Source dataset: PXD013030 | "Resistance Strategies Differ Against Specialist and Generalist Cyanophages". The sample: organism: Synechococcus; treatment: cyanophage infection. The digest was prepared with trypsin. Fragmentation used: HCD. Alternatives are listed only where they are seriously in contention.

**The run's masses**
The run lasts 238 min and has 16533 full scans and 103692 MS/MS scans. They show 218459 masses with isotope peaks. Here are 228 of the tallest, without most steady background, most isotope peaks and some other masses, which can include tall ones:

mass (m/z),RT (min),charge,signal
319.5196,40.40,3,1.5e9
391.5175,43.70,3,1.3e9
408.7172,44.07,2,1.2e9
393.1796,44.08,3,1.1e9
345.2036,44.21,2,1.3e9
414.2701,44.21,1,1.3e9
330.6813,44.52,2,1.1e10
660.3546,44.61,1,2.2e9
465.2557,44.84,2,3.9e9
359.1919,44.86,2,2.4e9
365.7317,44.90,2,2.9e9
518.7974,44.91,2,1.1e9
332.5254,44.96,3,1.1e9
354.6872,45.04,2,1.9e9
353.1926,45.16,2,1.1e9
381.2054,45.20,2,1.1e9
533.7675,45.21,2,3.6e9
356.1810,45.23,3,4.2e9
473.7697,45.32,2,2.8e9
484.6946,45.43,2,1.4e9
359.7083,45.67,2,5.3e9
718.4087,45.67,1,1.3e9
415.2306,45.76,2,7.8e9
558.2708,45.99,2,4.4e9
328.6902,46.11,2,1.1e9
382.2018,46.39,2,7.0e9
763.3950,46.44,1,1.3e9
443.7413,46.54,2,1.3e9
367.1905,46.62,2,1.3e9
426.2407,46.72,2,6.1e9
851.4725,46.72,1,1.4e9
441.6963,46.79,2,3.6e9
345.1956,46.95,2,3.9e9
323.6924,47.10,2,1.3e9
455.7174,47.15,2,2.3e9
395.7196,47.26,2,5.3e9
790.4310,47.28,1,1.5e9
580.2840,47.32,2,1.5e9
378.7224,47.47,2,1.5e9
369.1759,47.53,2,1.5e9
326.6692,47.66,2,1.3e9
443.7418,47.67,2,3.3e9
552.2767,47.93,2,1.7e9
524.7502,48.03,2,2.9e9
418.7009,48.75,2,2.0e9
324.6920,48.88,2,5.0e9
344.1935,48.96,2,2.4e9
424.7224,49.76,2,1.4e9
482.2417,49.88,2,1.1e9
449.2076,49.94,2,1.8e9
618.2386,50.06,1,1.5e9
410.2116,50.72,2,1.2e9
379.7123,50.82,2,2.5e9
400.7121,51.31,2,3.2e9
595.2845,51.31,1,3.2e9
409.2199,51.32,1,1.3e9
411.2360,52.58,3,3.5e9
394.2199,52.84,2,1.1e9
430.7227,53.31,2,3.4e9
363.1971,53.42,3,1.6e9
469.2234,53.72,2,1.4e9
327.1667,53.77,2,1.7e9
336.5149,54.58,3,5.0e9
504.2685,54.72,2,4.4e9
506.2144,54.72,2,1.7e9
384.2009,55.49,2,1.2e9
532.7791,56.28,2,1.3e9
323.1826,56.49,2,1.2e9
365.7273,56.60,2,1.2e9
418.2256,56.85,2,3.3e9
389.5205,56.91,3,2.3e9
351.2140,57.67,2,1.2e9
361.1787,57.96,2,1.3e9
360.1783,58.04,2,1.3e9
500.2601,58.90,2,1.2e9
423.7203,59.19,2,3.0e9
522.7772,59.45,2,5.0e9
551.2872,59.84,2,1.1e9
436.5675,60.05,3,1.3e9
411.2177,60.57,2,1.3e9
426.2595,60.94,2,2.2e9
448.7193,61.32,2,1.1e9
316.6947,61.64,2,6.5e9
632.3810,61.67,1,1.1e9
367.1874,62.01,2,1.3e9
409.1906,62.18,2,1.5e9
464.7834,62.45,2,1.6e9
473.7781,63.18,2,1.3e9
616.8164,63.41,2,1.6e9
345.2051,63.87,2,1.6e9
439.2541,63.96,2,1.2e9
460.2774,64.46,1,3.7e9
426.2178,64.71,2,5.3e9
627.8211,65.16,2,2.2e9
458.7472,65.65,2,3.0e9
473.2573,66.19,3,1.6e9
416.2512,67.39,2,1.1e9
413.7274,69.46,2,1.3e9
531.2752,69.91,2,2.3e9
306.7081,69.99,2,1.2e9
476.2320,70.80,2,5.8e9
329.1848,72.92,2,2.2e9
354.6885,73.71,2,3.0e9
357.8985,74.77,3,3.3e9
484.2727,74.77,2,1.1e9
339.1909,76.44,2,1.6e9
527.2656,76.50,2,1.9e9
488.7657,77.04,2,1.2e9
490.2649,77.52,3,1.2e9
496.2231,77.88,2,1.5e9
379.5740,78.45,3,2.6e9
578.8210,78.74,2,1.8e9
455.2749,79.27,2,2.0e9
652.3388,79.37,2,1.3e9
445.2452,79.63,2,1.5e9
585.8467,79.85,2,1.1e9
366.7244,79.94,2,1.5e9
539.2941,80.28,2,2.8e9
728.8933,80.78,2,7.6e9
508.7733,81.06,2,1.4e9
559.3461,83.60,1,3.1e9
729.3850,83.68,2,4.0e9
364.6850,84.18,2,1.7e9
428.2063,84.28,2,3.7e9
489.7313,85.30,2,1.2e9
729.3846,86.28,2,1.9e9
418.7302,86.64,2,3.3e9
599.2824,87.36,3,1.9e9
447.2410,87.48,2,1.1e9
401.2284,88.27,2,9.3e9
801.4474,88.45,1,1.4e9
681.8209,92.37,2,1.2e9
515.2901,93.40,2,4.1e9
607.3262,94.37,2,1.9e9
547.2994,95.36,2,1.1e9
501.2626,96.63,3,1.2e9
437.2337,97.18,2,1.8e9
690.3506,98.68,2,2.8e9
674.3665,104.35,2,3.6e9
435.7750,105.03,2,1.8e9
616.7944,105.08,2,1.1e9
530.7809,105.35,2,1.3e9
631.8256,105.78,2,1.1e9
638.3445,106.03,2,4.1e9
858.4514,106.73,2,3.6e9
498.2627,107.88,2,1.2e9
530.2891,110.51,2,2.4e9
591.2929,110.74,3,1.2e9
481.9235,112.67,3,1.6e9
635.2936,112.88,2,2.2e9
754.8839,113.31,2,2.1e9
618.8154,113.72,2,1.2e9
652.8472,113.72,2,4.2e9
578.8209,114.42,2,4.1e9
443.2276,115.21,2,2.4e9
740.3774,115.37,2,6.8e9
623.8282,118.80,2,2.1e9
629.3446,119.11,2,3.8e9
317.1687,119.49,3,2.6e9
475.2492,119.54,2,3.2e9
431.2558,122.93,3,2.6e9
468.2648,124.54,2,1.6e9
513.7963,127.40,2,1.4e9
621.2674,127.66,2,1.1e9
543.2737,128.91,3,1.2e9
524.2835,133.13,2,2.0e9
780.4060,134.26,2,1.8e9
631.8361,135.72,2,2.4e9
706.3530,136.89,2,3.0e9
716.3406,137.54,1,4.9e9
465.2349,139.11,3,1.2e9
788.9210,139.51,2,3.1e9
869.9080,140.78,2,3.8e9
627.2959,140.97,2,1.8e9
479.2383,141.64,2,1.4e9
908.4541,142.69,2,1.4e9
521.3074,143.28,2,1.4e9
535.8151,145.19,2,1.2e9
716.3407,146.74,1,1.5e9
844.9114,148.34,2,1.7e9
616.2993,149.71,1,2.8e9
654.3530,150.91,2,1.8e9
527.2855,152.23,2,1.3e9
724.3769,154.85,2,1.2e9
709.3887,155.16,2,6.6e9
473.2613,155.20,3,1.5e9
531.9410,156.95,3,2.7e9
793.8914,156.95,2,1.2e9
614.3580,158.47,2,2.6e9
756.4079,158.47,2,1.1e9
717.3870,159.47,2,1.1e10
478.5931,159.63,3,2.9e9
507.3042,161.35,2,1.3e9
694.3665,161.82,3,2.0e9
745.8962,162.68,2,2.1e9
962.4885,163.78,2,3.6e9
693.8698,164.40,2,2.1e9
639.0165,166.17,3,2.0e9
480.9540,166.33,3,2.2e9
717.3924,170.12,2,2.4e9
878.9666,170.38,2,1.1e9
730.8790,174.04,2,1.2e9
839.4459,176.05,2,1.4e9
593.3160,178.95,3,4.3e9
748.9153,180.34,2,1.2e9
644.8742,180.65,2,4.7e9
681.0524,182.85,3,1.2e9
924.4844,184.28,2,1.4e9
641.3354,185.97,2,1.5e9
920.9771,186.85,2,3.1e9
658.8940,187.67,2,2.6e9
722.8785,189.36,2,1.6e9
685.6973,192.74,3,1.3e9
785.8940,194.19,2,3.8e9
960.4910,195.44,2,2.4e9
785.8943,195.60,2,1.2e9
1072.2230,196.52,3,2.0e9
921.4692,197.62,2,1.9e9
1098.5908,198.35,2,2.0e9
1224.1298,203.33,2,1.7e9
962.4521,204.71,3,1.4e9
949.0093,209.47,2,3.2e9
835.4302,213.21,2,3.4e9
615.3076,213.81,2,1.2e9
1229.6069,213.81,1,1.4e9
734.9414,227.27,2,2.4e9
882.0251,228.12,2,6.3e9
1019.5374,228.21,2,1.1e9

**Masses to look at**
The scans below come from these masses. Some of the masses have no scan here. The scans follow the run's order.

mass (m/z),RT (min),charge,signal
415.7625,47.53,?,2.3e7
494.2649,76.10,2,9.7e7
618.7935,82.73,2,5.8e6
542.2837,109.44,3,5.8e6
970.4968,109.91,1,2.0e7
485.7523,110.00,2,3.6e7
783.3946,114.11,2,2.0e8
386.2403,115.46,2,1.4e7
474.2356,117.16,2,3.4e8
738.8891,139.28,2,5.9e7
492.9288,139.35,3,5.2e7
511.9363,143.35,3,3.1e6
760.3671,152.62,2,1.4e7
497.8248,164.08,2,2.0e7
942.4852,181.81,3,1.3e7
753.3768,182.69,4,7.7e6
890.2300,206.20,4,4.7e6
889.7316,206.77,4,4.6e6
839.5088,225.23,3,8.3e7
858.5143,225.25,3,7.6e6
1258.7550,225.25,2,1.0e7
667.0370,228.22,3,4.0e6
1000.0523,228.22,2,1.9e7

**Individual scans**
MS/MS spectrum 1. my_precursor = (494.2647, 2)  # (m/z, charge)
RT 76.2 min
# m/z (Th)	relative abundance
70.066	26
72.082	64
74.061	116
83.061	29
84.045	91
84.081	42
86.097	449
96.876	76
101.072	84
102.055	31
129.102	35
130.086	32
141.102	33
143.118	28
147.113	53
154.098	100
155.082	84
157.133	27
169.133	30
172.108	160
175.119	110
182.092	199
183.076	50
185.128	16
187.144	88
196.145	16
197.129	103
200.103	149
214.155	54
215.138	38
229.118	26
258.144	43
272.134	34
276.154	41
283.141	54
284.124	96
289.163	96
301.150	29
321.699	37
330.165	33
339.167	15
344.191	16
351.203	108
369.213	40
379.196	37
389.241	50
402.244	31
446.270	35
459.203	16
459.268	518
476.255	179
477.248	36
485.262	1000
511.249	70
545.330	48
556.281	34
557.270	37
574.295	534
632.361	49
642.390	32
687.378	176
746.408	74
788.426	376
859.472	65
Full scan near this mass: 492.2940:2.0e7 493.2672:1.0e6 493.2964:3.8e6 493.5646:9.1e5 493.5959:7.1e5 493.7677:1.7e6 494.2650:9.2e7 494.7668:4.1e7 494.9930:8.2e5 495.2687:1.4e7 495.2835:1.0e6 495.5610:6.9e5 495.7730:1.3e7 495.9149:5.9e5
Likeliest peptide: QATLDGINR
Estimated probability: 99%
Annotated peaks: 175.119 is y1, 289.163 is y2, 402.244 is y3, 459.268 is y4, 574.295 is y5, 687.378 is y6, 344.191 is y6++, 788.426 is y7, 859.472 is y8, 200.103 is b2, 301.150 is b3, 272.134 is y2-NH3, 556.281 is y5-H2O, 557.270 is y5-NH3, 182.092 is b2-H2O, 183.076 is b2-NH3, 283.141 is b3-H2O, 284.124 is b3-NH3, 511.249 is b5-H2O, 101.072 is a1, 172.108 is a2, 485.262 is precursor-H2O++, 187.144 is internal TL-CO, 197.129 is internal TL-H2O, 215.138 is internal TL, 229.118 is internal LD, 330.165 is internal TLD, 74.061 is immonium T, 84.045 is immonium Q-NH3, 86.097 is immonium L/I

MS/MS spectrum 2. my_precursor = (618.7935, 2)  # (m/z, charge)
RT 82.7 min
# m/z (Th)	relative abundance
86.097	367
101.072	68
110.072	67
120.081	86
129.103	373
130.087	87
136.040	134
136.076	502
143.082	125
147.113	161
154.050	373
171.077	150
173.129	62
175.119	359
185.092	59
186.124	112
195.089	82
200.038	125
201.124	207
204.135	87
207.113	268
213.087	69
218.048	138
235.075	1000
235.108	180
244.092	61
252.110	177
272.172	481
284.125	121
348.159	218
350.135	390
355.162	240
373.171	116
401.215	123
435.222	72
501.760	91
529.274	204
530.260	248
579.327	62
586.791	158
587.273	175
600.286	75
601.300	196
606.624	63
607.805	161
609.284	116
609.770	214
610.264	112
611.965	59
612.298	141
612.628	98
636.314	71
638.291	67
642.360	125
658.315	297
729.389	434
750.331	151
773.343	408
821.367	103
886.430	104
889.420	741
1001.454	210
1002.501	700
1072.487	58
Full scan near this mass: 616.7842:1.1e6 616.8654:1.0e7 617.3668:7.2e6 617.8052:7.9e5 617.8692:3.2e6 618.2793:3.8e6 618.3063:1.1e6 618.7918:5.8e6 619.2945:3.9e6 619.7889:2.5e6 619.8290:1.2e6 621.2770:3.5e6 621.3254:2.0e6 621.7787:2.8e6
Likeliest peptide: SM[+15.9949]IC[+57.0215]SIQEPR
Estimated probability: 99%
Annotated peaks: 175.119 is y1, 272.172 is y2, 401.215 is y3, 529.274 is y4, 642.360 is y5, 729.389 is y6, 889.420 is y7, 1002.501 is y8, 501.760 is y8++, 235.075 is b2, 348.159 is b3, 171.077 is b2-CH4SO, 586.791 is precursor-CH4SO++, 355.162 is internal QEP, 86.097 is immonium L/I, 101.072 is immonium Q

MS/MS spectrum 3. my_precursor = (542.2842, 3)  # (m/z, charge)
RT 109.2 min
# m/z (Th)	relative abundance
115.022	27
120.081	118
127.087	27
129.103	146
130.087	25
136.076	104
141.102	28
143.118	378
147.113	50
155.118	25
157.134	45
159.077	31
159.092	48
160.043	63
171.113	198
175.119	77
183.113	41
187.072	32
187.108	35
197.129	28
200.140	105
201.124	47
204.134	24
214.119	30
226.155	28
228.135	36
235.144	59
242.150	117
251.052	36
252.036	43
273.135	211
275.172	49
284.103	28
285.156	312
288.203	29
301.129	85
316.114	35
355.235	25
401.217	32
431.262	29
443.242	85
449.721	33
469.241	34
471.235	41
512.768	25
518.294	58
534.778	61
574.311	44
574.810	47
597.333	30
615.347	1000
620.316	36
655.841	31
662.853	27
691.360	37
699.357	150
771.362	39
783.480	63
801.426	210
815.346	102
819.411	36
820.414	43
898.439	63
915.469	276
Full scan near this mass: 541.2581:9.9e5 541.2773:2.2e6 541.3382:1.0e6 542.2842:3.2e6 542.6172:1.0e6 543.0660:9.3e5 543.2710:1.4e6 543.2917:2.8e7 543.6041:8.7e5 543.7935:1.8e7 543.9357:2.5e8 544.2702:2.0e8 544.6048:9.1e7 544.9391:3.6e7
Likeliest peptide: NLSYSYGPKPTLER
Estimated probability: 90%
Annotated peaks: 175.119 is y1, 518.294 is y4, 615.347 is y5, 574.311 is y10++, 655.841 is y11++, 699.357 is y12++, 228.135 is b2, 597.333 is y5-H2O, 200.140 is a2, 136.076 is immonium Y, 574.810 is y10++ M+1

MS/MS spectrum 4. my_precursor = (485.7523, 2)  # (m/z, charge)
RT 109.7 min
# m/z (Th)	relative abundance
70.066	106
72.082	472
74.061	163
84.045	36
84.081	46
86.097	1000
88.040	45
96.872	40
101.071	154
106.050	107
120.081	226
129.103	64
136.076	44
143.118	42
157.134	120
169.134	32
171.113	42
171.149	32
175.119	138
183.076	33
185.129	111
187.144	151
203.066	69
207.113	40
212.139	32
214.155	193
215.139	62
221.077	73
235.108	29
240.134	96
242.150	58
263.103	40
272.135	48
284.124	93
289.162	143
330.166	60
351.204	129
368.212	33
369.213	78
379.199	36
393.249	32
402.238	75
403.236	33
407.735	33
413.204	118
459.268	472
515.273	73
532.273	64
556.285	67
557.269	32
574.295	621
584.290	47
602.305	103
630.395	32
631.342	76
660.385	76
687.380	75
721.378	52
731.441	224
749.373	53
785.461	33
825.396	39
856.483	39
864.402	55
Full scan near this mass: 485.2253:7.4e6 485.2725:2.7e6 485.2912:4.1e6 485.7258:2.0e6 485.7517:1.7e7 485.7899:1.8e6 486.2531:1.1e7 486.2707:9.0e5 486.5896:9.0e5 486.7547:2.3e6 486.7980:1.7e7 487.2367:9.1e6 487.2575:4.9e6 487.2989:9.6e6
Against scan 1, the neutral mass is about 17.02 Da lighter. Shared peaks include scan 1's y1, y2, y4, y5 and y6. Moved by the same mass: scan 1's b2 to 183.076, b3 to 284.124.
Likeliest peptide: [-17.0265]-QATLDGINR
Estimated probability: 99%
Annotated peaks: 175.119 is y1, 289.162 is y2, 459.268 is y4, 574.295 is y5, 687.380 is y6, 183.076 is b2, 284.124 is b3, 272.135 is y2-NH3, 556.285 is y5-H2O, 557.269 is y5-NH3, 379.199 is b4-H2O, 84.045 is a1, 143.118 is internal GI-CO, 171.113 is internal GI, 187.144 is internal TL-CO, 215.139 is internal TL, 330.166 is internal TLD, 74.061 is immonium T, 86.097 is immonium L/I, 88.040 is immonium D, 101.071 is immonium Q

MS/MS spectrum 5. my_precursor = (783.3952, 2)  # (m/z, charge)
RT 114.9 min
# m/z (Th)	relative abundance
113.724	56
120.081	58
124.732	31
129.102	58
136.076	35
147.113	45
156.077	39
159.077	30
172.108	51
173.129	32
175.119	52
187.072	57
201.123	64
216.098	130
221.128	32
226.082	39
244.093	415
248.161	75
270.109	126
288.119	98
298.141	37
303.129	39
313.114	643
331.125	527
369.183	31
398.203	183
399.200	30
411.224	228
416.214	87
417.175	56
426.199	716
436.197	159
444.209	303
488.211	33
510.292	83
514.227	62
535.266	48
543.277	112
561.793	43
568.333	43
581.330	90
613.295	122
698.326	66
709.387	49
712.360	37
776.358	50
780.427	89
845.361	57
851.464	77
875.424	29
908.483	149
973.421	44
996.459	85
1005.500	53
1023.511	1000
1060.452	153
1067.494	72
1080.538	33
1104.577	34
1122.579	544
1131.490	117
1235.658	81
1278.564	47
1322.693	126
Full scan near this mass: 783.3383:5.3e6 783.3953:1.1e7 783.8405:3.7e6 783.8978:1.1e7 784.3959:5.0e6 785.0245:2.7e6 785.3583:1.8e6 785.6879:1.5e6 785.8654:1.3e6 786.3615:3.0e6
Likeliest peptide: no confident match

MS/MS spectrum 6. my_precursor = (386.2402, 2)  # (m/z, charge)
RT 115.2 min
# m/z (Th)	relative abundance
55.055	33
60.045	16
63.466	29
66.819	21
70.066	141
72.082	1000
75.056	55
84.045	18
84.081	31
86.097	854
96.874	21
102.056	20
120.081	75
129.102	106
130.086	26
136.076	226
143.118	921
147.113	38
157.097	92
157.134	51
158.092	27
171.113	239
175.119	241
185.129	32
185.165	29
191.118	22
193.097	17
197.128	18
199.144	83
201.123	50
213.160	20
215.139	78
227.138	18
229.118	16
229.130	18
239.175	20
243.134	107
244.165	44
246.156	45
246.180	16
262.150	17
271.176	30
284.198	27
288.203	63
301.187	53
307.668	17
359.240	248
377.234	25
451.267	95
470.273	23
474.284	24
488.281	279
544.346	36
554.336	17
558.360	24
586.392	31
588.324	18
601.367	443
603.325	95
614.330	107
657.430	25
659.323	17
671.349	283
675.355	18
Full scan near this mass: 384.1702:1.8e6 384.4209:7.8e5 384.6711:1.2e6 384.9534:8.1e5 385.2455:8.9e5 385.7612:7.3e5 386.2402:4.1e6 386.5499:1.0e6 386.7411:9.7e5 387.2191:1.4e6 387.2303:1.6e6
Likeliest peptide: GLLEAIR
Estimated probability: 80%
Annotated peaks: 175.119 is y1, 288.203 is y2, 359.240 is y3, 488.281 is y4, 601.367 is y5, 301.187 is y5++, 171.113 is b2, 284.198 is b3, 158.092 is y1-NH3, 271.176 is y2-NH3, 470.273 is y4-H2O, 143.118 is a2, 377.234 is precursor-H2O++, 157.134 is internal AI-CO, 185.129 is internal AI, 215.139 is internal LE-CO, 243.134 is internal LE, 84.045 is immonium E-H2O, 86.097 is immonium L/I, 102.056 is immonium E

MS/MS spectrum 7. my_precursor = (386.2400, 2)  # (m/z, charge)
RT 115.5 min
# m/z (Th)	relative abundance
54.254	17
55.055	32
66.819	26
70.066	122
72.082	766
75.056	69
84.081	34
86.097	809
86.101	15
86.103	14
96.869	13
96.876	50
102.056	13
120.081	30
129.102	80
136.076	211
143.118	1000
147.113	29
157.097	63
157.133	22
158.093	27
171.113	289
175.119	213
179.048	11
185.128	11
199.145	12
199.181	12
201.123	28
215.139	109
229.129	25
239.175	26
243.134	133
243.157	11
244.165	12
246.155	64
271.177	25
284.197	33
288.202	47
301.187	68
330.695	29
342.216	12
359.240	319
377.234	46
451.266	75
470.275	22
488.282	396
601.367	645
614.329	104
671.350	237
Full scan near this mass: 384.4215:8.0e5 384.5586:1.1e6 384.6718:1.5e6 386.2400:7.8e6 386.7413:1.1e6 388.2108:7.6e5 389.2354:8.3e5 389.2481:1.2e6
Likeliest peptide: GLLEAIR
Estimated probability: 90%
Annotated peaks: 175.119 is y1, 288.202 is y2, 359.240 is y3, 488.282 is y4, 601.367 is y5, 301.187 is y5++, 171.113 is b2, 284.197 is b3, 158.093 is y1-NH3, 271.177 is y2-NH3, 342.216 is y3-NH3, 470.275 is y4-H2O, 143.118 is a2, 377.234 is precursor-H2O++, 157.133 is internal AI-CO, 185.128 is internal AI, 215.139 is internal LE-CO, 243.134 is internal LE, 86.097 is immonium L/I, 102.056 is immonium E

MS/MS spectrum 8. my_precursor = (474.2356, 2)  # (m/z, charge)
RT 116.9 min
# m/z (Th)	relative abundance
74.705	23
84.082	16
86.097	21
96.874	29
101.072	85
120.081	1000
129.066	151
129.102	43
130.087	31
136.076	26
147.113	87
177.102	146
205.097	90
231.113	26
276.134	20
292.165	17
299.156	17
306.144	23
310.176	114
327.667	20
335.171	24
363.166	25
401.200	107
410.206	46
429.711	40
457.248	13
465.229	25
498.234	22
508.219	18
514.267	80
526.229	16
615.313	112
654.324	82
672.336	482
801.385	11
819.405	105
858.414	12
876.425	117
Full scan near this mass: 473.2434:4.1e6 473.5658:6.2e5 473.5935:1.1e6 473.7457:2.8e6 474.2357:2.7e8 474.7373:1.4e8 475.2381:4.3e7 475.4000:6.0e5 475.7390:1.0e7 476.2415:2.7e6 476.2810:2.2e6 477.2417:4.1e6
Likeliest peptide: AGFGTGFYK
Estimated probability: 99%
Annotated peaks: 147.113 is y1, 310.176 is y2, 457.248 is y3, 514.267 is y4, 615.313 is y5, 672.336 is y6, 819.405 is y7, 410.206 is y7++, 876.425 is y8, 129.066 is b2, 276.134 is b3, 129.102 is y1-H2O, 130.087 is y1-NH3, 292.165 is y2-H2O, 299.156 is y5-H2O++, 654.324 is y6-H2O, 327.667 is y6-H2O++, 401.200 is y7-H2O++, 858.414 is y8-H2O, 429.711 is y8-H2O++, 101.072 is a2, 465.229 is precursor-H2O++, 177.102 is internal GF-CO, 205.097 is internal GF, 306.144 is internal FGT, 363.166 is internal GFGT, 84.082 is immonium K-NH3, 120.081 is immonium F, 136.076 is immonium Y

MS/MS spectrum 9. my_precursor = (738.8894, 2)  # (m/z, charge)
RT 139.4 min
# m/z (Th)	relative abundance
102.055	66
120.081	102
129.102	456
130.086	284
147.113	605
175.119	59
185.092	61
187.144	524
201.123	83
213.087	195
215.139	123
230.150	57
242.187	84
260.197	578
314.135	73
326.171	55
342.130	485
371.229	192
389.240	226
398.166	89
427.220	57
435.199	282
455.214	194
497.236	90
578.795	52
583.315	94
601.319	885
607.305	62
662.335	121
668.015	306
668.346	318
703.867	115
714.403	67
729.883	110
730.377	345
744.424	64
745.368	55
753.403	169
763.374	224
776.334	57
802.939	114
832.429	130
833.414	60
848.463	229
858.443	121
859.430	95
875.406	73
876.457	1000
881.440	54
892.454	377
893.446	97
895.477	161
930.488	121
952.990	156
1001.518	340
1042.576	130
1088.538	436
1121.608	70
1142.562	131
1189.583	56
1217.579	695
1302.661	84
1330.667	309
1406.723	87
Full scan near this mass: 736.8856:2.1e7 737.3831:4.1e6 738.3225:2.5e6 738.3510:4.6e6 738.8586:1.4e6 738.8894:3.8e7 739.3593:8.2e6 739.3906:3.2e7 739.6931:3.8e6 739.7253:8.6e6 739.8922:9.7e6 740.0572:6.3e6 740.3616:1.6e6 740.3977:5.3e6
Likeliest peptide: RYDLNTLPDELK
Estimated probability: 99%
Annotated peaks: 147.113 is y1, 260.197 is y2, 389.240 is y3, 601.319 is y5, 714.403 is y6, 1042.576 is y9, 435.199 is b3, 763.374 is b6, 876.457 is b7, 1088.538 is b9, 1217.579 is b10, 1330.667 is b11, 129.102 is y1-H2O, 130.086 is y1-NH3, 242.187 is y2-H2O, 371.229 is y3-H2O, 1302.661 is y11-H2O, 745.368 is b6-H2O, 858.443 is b7-H2O, 859.430 is b7-NH3, 848.463 is a7, 1189.583 is a10, 729.883 is precursor-H2O++, 730.377 is precursor-NH3++, 185.092 is internal PD-CO, 187.144 is internal TL-CO, 213.087 is internal PD, 215.139 is internal TL, 326.171 is internal LPD, 342.130 is internal PDE, 427.220 is internal TLPD, 455.214 is internal LPDE, 102.055 is immonium E

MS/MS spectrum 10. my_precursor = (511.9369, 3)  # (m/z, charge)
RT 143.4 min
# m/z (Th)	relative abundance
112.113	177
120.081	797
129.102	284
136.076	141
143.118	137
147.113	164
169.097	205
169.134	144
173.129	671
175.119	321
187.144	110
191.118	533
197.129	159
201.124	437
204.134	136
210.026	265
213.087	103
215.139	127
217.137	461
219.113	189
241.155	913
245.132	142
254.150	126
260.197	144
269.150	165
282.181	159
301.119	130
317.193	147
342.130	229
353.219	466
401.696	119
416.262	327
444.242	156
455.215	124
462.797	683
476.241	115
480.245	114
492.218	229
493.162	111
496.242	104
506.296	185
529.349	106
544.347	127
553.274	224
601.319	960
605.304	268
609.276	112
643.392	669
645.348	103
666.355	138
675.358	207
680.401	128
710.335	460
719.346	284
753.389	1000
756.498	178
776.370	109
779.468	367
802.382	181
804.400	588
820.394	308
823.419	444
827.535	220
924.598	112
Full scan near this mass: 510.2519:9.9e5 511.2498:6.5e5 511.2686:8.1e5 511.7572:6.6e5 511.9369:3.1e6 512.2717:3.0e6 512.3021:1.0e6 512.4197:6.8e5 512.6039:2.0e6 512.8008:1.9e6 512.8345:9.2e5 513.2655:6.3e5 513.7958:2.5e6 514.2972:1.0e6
Compared with scan 9, this peptide measures about 57.02 Da heavier. The peaks in common include scan 9's y1, y2 and y5. Moved by the same mass: that scan's b3 to 492.218, b6 to 820.394.
Likeliest peptide: [+57.0215]-RYDLNTLPDELK
Estimated probability: 55%
Other candidates: RYD[+57.0215]LNTLPDELK, 15%
Localization is not certain.
Annotated peaks under the best match: 147.113 is y1, 260.197 is y2, 601.319 is y5, 492.218 is b3, 605.304 is b4, 719.346 is b5, 820.394 is b6, 129.102 is y1-H2O, 802.382 is b6-H2O, 401.696 is b6-H2O++, 136.076 is immonium Y

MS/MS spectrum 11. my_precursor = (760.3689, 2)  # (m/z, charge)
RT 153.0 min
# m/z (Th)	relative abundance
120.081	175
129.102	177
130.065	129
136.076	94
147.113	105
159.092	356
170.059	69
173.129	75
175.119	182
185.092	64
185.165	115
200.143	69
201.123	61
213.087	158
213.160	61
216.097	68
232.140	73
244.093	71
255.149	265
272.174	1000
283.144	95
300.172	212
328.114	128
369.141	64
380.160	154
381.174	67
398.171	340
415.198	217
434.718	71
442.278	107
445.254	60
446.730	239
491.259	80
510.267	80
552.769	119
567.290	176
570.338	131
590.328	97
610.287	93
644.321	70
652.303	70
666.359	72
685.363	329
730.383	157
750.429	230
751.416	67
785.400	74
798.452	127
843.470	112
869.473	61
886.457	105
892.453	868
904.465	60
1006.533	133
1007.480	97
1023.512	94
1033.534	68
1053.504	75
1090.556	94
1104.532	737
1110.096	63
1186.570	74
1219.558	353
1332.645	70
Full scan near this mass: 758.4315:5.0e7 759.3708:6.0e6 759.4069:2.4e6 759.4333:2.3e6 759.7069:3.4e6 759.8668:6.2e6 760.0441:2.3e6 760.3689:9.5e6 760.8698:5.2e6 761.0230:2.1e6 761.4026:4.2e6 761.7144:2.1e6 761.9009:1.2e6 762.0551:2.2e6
Likeliest peptide: unknown

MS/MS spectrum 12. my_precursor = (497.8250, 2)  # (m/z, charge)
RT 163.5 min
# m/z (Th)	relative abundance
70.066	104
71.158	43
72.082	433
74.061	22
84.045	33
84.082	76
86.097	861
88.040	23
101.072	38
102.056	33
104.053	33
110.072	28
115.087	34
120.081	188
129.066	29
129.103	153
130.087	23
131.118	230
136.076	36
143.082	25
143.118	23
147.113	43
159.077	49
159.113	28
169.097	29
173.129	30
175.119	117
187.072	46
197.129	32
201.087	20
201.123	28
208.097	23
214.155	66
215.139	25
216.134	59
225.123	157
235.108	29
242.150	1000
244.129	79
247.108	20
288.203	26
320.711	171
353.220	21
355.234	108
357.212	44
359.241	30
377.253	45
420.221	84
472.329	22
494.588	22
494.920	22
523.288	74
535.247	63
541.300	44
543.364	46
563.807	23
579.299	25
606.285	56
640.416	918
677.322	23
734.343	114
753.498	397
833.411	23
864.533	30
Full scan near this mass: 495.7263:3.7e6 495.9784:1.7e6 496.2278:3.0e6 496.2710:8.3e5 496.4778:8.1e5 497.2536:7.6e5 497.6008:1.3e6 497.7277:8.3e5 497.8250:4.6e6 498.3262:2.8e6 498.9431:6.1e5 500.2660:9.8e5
Likeliest peptide: LQLPAIAIR
Estimated probability: 99%
Annotated peaks: 175.119 is y1, 288.203 is y2, 359.241 is y3, 472.329 is y4, 543.364 is y5, 640.416 is y6, 320.711 is y6++, 753.498 is y7, 377.253 is y7++, 242.150 is b2, 355.234 is b3, 864.533 is y8-NH3, 225.123 is b2-NH3, 214.155 is a2, 169.097 is internal PA, 353.220 is internal PAIA, 70.066 is immonium P, 84.045 is immonium Q-NH3, 86.097 is immonium L/I, 101.072 is immonium Q

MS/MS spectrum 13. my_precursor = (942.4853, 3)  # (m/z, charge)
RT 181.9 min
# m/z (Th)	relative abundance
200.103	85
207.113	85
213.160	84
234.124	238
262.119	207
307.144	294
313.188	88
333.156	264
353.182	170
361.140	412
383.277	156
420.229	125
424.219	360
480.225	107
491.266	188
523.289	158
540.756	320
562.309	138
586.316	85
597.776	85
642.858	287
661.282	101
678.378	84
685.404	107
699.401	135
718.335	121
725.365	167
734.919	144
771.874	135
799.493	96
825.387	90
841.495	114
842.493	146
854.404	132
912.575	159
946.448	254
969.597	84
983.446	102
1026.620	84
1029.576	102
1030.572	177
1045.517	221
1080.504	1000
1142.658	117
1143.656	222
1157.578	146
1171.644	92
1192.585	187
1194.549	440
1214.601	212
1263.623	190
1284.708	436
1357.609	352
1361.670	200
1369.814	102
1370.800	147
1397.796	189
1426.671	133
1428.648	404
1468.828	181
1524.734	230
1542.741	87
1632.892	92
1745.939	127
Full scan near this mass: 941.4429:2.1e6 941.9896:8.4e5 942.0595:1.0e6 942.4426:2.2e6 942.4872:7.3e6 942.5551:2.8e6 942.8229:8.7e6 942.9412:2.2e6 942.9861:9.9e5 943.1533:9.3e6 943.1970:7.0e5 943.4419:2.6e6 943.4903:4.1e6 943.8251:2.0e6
Likeliest peptide: IIRPAFTLGGSGGGIAYNPEEYAAIC[+57.0215]K
Estimated probability: 99%
Annotated peaks: 307.144 is y2, 420.229 is y3, 491.266 is y4, 562.309 is y5, 725.365 is y6, 854.404 is y7, 983.446 is y8, 1080.504 is y9, 540.756 is y9++, 1194.549 is y10, 597.776 is y10++, 1357.609 is y11, 1428.648 is y12, 383.277 is b3, 799.493 is b7, 912.575 is b8, 969.597 is b9, 1026.620 is b10, 1284.708 is b14, 642.858 is b14++, 1397.796 is b15, 699.401 is b15++, 1468.828 is b16, 734.919 is b16++, 1745.939 is b18, 661.282 is internal PEEYAA

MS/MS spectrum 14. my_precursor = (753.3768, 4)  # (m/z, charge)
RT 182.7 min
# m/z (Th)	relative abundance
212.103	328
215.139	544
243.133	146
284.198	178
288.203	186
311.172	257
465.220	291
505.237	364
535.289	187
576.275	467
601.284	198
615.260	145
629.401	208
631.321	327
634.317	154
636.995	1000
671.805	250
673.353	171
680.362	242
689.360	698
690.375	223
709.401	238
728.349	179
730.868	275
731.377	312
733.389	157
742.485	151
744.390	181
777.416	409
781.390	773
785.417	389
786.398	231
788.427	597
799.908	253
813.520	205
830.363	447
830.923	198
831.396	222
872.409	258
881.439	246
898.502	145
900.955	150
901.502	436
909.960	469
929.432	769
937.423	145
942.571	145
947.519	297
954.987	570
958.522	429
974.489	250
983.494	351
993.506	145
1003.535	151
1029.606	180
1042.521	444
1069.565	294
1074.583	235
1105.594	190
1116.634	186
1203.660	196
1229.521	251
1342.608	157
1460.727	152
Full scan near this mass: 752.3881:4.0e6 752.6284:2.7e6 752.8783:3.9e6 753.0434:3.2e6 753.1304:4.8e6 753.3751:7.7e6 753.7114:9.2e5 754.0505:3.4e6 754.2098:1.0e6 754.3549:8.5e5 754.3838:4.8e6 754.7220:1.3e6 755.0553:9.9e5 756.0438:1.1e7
Likeliest peptide: unknown

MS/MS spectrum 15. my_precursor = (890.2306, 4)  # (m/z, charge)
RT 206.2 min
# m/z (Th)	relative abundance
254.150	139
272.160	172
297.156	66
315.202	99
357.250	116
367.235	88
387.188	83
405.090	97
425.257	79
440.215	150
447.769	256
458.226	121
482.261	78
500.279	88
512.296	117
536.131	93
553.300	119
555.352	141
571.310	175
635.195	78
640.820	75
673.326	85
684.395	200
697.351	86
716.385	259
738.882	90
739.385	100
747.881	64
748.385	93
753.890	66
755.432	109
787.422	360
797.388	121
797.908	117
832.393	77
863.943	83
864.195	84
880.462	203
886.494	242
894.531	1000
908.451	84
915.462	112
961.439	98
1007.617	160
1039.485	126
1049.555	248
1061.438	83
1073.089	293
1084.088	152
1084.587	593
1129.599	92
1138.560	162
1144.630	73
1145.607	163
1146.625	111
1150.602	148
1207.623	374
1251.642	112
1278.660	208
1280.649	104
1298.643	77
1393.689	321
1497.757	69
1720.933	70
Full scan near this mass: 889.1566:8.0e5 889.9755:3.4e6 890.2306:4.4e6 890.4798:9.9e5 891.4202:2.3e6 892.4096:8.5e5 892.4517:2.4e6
Likeliest peptide: TGLDALIAC[+57.0215]PANTLPAQKPEAEGMVIPIEPTPLK as its M+2 isotope
Estimated probability: 90%
Annotated peaks: 357.250 is y3, 555.352 is y5, 894.531 is y8, 447.769 is y8++, 1007.617 is y9, 1720.933 is y16, 1073.089 is y20++, 272.160 is b3, 387.188 is b4, 458.226 is b5, 571.310 is b6, 684.395 is b7, 755.432 is b8, 915.462 is b9, 1298.643 is b13, 254.150 is b3-H2O, 440.215 is b5-H2O, 553.300 is b6-H2O, 297.156 is internal PAQ

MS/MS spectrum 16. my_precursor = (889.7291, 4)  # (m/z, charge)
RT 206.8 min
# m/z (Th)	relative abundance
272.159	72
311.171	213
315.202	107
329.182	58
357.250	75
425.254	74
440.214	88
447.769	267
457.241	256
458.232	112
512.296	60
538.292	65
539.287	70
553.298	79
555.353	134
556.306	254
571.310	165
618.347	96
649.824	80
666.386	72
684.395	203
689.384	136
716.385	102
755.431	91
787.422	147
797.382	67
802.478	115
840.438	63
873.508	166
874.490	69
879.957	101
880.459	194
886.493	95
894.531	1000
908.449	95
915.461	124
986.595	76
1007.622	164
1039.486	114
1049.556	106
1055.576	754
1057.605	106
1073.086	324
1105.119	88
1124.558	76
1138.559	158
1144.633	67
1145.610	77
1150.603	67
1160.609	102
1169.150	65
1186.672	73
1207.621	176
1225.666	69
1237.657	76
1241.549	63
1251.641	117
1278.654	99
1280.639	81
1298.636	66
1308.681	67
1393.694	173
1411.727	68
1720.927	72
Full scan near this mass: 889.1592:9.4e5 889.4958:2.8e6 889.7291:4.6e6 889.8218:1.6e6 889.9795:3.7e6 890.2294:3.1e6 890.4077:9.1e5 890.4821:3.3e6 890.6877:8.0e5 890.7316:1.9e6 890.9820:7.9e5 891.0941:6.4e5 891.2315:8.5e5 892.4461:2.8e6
Likeliest peptide: TGLDALIAC[+57.0215]PANTLPAQKPEAEGMVIPIEPTPLK
Estimated probability: 90%
Annotated peaks: 357.250 is y3, 555.353 is y5, 894.531 is y8, 447.769 is y8++, 1007.622 is y9, 1720.927 is y16, 1073.086 is y20++, 272.159 is b3, 571.310 is b6, 684.395 is b7, 755.431 is b8, 915.461 is b9, 1298.636 is b13, 1411.727 is b14, 440.214 is b5-H2O, 553.298 is b6-H2O, 666.386 is b7-H2O, 1280.639 is b13-H2O, 311.171 is internal NTL-H2O, 329.182 is internal NTL, 425.254 is internal PAQK

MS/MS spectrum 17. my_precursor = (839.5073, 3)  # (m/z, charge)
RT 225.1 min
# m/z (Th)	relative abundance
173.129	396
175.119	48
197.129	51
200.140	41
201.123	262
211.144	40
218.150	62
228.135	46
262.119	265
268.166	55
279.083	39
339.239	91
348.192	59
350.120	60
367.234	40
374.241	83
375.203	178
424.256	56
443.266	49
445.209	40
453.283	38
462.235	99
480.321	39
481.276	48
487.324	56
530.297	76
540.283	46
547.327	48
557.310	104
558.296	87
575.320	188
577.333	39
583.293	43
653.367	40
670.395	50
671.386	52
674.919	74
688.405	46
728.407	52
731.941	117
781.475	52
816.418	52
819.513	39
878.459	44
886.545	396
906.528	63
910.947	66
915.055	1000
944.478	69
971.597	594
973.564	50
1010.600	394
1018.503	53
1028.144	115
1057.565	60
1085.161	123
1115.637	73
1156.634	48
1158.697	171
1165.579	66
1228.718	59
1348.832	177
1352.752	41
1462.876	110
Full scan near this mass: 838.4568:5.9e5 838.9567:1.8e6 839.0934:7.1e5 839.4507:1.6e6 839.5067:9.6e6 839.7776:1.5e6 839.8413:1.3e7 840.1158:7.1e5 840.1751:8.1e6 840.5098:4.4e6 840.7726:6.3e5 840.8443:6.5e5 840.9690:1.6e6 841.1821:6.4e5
Likeliest peptide: TVFNLLGPLVNPLKPQAQVLGVAK
Estimated probability: 99%
Annotated peaks: 218.150 is y2, 374.241 is y4, 487.324 is y5, 1010.600 is y10, 1348.832 is y13, 674.919 is y13++, 1462.876 is y14, 731.941 is y14++, 781.475 is y15++, 886.545 is y17++, 915.055 is y18++, 971.597 is y19++, 1028.144 is y20++, 1085.161 is y21++, 1158.697 is y22++, 201.123 is b2, 348.192 is b3, 462.235 is b4, 575.320 is b5, 688.405 is b6, 200.140 is y2-H2O, 445.209 is b4-NH3, 557.310 is b5-H2O, 558.296 is b5-NH3, 670.395 is b6-H2O, 173.129 is a2, 547.327 is a5, 211.144 is internal PL, 228.135 is internal NL, 262.119 is internal FN, 268.166 is internal LGP, 339.239 is internal PLK, 367.234 is internal GPLV, 375.203 is internal FNL, 424.256 is internal PLVN, 453.283 is internal NPLK
Probably co-isolated: RLPNFFENFPVVLQDEQGIVR (3+, m/z 839.78): 175.119 is y1, 816.418 is y7, 944.478 is y8, 1057.565 is y9, 1156.634 is y10, 1165.579 is b9, 1352.752 is y12

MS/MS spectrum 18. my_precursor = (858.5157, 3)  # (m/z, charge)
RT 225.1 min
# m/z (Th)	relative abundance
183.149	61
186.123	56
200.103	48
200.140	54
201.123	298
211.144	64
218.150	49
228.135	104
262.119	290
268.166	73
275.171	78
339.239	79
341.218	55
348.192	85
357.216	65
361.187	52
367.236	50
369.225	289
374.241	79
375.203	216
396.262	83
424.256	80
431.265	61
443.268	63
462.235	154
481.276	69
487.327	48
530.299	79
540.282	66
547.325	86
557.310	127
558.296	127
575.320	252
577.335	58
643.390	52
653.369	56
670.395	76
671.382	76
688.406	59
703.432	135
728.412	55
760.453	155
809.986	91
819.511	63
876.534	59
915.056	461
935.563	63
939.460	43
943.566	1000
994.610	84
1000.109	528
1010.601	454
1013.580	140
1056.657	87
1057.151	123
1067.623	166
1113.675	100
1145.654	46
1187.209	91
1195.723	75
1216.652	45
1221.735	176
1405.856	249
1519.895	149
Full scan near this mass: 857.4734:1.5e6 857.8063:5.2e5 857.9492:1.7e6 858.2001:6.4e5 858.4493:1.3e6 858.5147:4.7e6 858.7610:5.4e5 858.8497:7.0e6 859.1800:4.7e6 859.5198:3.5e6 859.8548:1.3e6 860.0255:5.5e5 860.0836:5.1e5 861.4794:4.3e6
Against scan 17, this peptide measures about 57.03 Da heavier. Shared peaks include that scan's b3, b4, b5, b6, y2, y4, y5 and y10. Moved by the same mass, divided by the ion's charge: scan 17's y13 to 1405.856, y13++ to 703.432, y14 to 1519.895, y14++ to 760.453, y15++ to 809.986.
Likeliest peptide: TVFNLLGPLVNPLK[+57.0215]PQAQVLGVAK
Estimated probability: 70%
Annotated peaks: 218.150 is y2, 374.241 is y4, 487.327 is y5, 1010.601 is y10, 1195.723 is y11, 1405.856 is y13, 703.432 is y13++, 1519.895 is y14, 760.453 is y14++, 809.986 is y15++, 915.056 is y17++, 943.566 is y18++, 1000.109 is y19++, 1056.657 is y20++, 1113.675 is y21++, 1187.209 is y22++, 201.123 is b2, 348.192 is b3, 462.235 is b4, 575.320 is b5, 688.406 is b6, 200.140 is y2-H2O, 357.216 is y4-NH3, 557.310 is b5-H2O, 558.296 is b5-NH3, 670.395 is b6-H2O, 671.382 is b6-NH3, 547.325 is a5, 183.149 is internal PL-CO, 200.103 is internal QA, 211.144 is internal PL, 228.135 is internal NL, 262.119 is internal FN, 268.166 is internal LGP, 341.218 is internal NLL, 361.187 is internal VFN, 367.236 is internal GPLV, 375.203 is internal FNL, 396.262 is internal PLK[+57.0215], 424.256 is internal PLVN, 1057.151 is y20++ M+1

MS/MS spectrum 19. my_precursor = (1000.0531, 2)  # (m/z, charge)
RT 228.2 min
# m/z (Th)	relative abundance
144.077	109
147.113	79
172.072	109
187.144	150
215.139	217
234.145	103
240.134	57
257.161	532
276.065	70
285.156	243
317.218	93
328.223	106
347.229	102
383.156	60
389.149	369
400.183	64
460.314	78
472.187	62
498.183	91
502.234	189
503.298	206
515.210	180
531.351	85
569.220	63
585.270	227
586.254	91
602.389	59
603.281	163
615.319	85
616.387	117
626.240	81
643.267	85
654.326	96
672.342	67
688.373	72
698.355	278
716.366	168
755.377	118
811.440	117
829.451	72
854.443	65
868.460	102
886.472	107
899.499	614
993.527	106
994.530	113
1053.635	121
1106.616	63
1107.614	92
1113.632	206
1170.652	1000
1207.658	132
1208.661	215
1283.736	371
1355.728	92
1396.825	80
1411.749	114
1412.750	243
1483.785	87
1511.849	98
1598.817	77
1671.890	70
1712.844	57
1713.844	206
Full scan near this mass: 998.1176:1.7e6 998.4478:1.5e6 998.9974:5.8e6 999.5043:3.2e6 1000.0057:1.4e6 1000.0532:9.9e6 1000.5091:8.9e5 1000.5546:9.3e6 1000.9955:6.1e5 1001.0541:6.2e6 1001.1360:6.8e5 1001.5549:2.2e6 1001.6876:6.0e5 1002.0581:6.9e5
Likeliest peptide: TILC[+57.0215]DLLGLTPADIWAVK
Estimated probability: 99%
Annotated peaks: 147.113 is y1, 317.218 is y3, 503.298 is y4, 616.387 is y5, 899.499 is y8, 1113.632 is y10, 1170.652 is y11, 1283.736 is y12, 1396.825 is y13, 1511.849 is y14, 1671.890 is y15, 215.139 is b2, 328.223 is b3, 603.281 is b5, 716.366 is b6, 829.451 is b7, 886.472 is b8, 585.270 is b5-H2O, 698.355 is b6-H2O, 811.440 is b7-H2O, 868.460 is b8-H2O, 187.144 is a2, 688.373 is a6, 276.065 is internal C[+57.0215]D, 389.149 is internal LC[+57.0215]D, 502.234 is internal ILC[+57.0215]D, 654.326 is internal PADIWA

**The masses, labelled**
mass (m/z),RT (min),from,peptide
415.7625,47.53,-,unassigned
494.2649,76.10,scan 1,QATLDGINR
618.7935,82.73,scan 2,SM[+15.9949]IC[+57.0215]SIQEPR
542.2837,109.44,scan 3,NLSYSYGPKPTLER
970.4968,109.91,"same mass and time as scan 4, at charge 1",[-17.0265]-QATLDGINR
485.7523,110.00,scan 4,[-17.0265]-QATLDGINR
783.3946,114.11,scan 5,unassigned
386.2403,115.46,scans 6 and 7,GLLEAIR
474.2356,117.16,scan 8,AGFGTGFYK
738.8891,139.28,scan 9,RYDLNTLPDELK
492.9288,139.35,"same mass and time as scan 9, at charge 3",RYDLNTLPDELK
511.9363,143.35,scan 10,[+57.0215]-RYDLNTLPDELK (uncertain)
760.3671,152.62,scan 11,unassigned
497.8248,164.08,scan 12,LQLPAIAIR
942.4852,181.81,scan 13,IIRPAFTLGGSGGGIAYNPEEYAAIC[+57.0215]K
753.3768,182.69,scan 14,unassigned
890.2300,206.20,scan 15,TGLDALIAC[+57.0215]PANTLPAQKPEAEGMVIPIEPTPLK as its M+2 isotope
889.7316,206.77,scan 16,TGLDALIAC[+57.0215]PANTLPAQKPEAEGMVIPIEPTPLK
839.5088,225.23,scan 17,TVFNLLGPLVNPLKPQAQVLGVAK
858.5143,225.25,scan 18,TVFNLLGPLVNPLK[+57.0215]PQAQVLGVAK (uncertain)
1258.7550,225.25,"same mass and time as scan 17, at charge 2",TVFNLLGPLVNPLKPQAQVLGVAK
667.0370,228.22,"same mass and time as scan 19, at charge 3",TILC[+57.0215]DLLGLTPADIWAVK
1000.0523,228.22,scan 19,TILC[+57.0215]DLLGLTPADIWAVK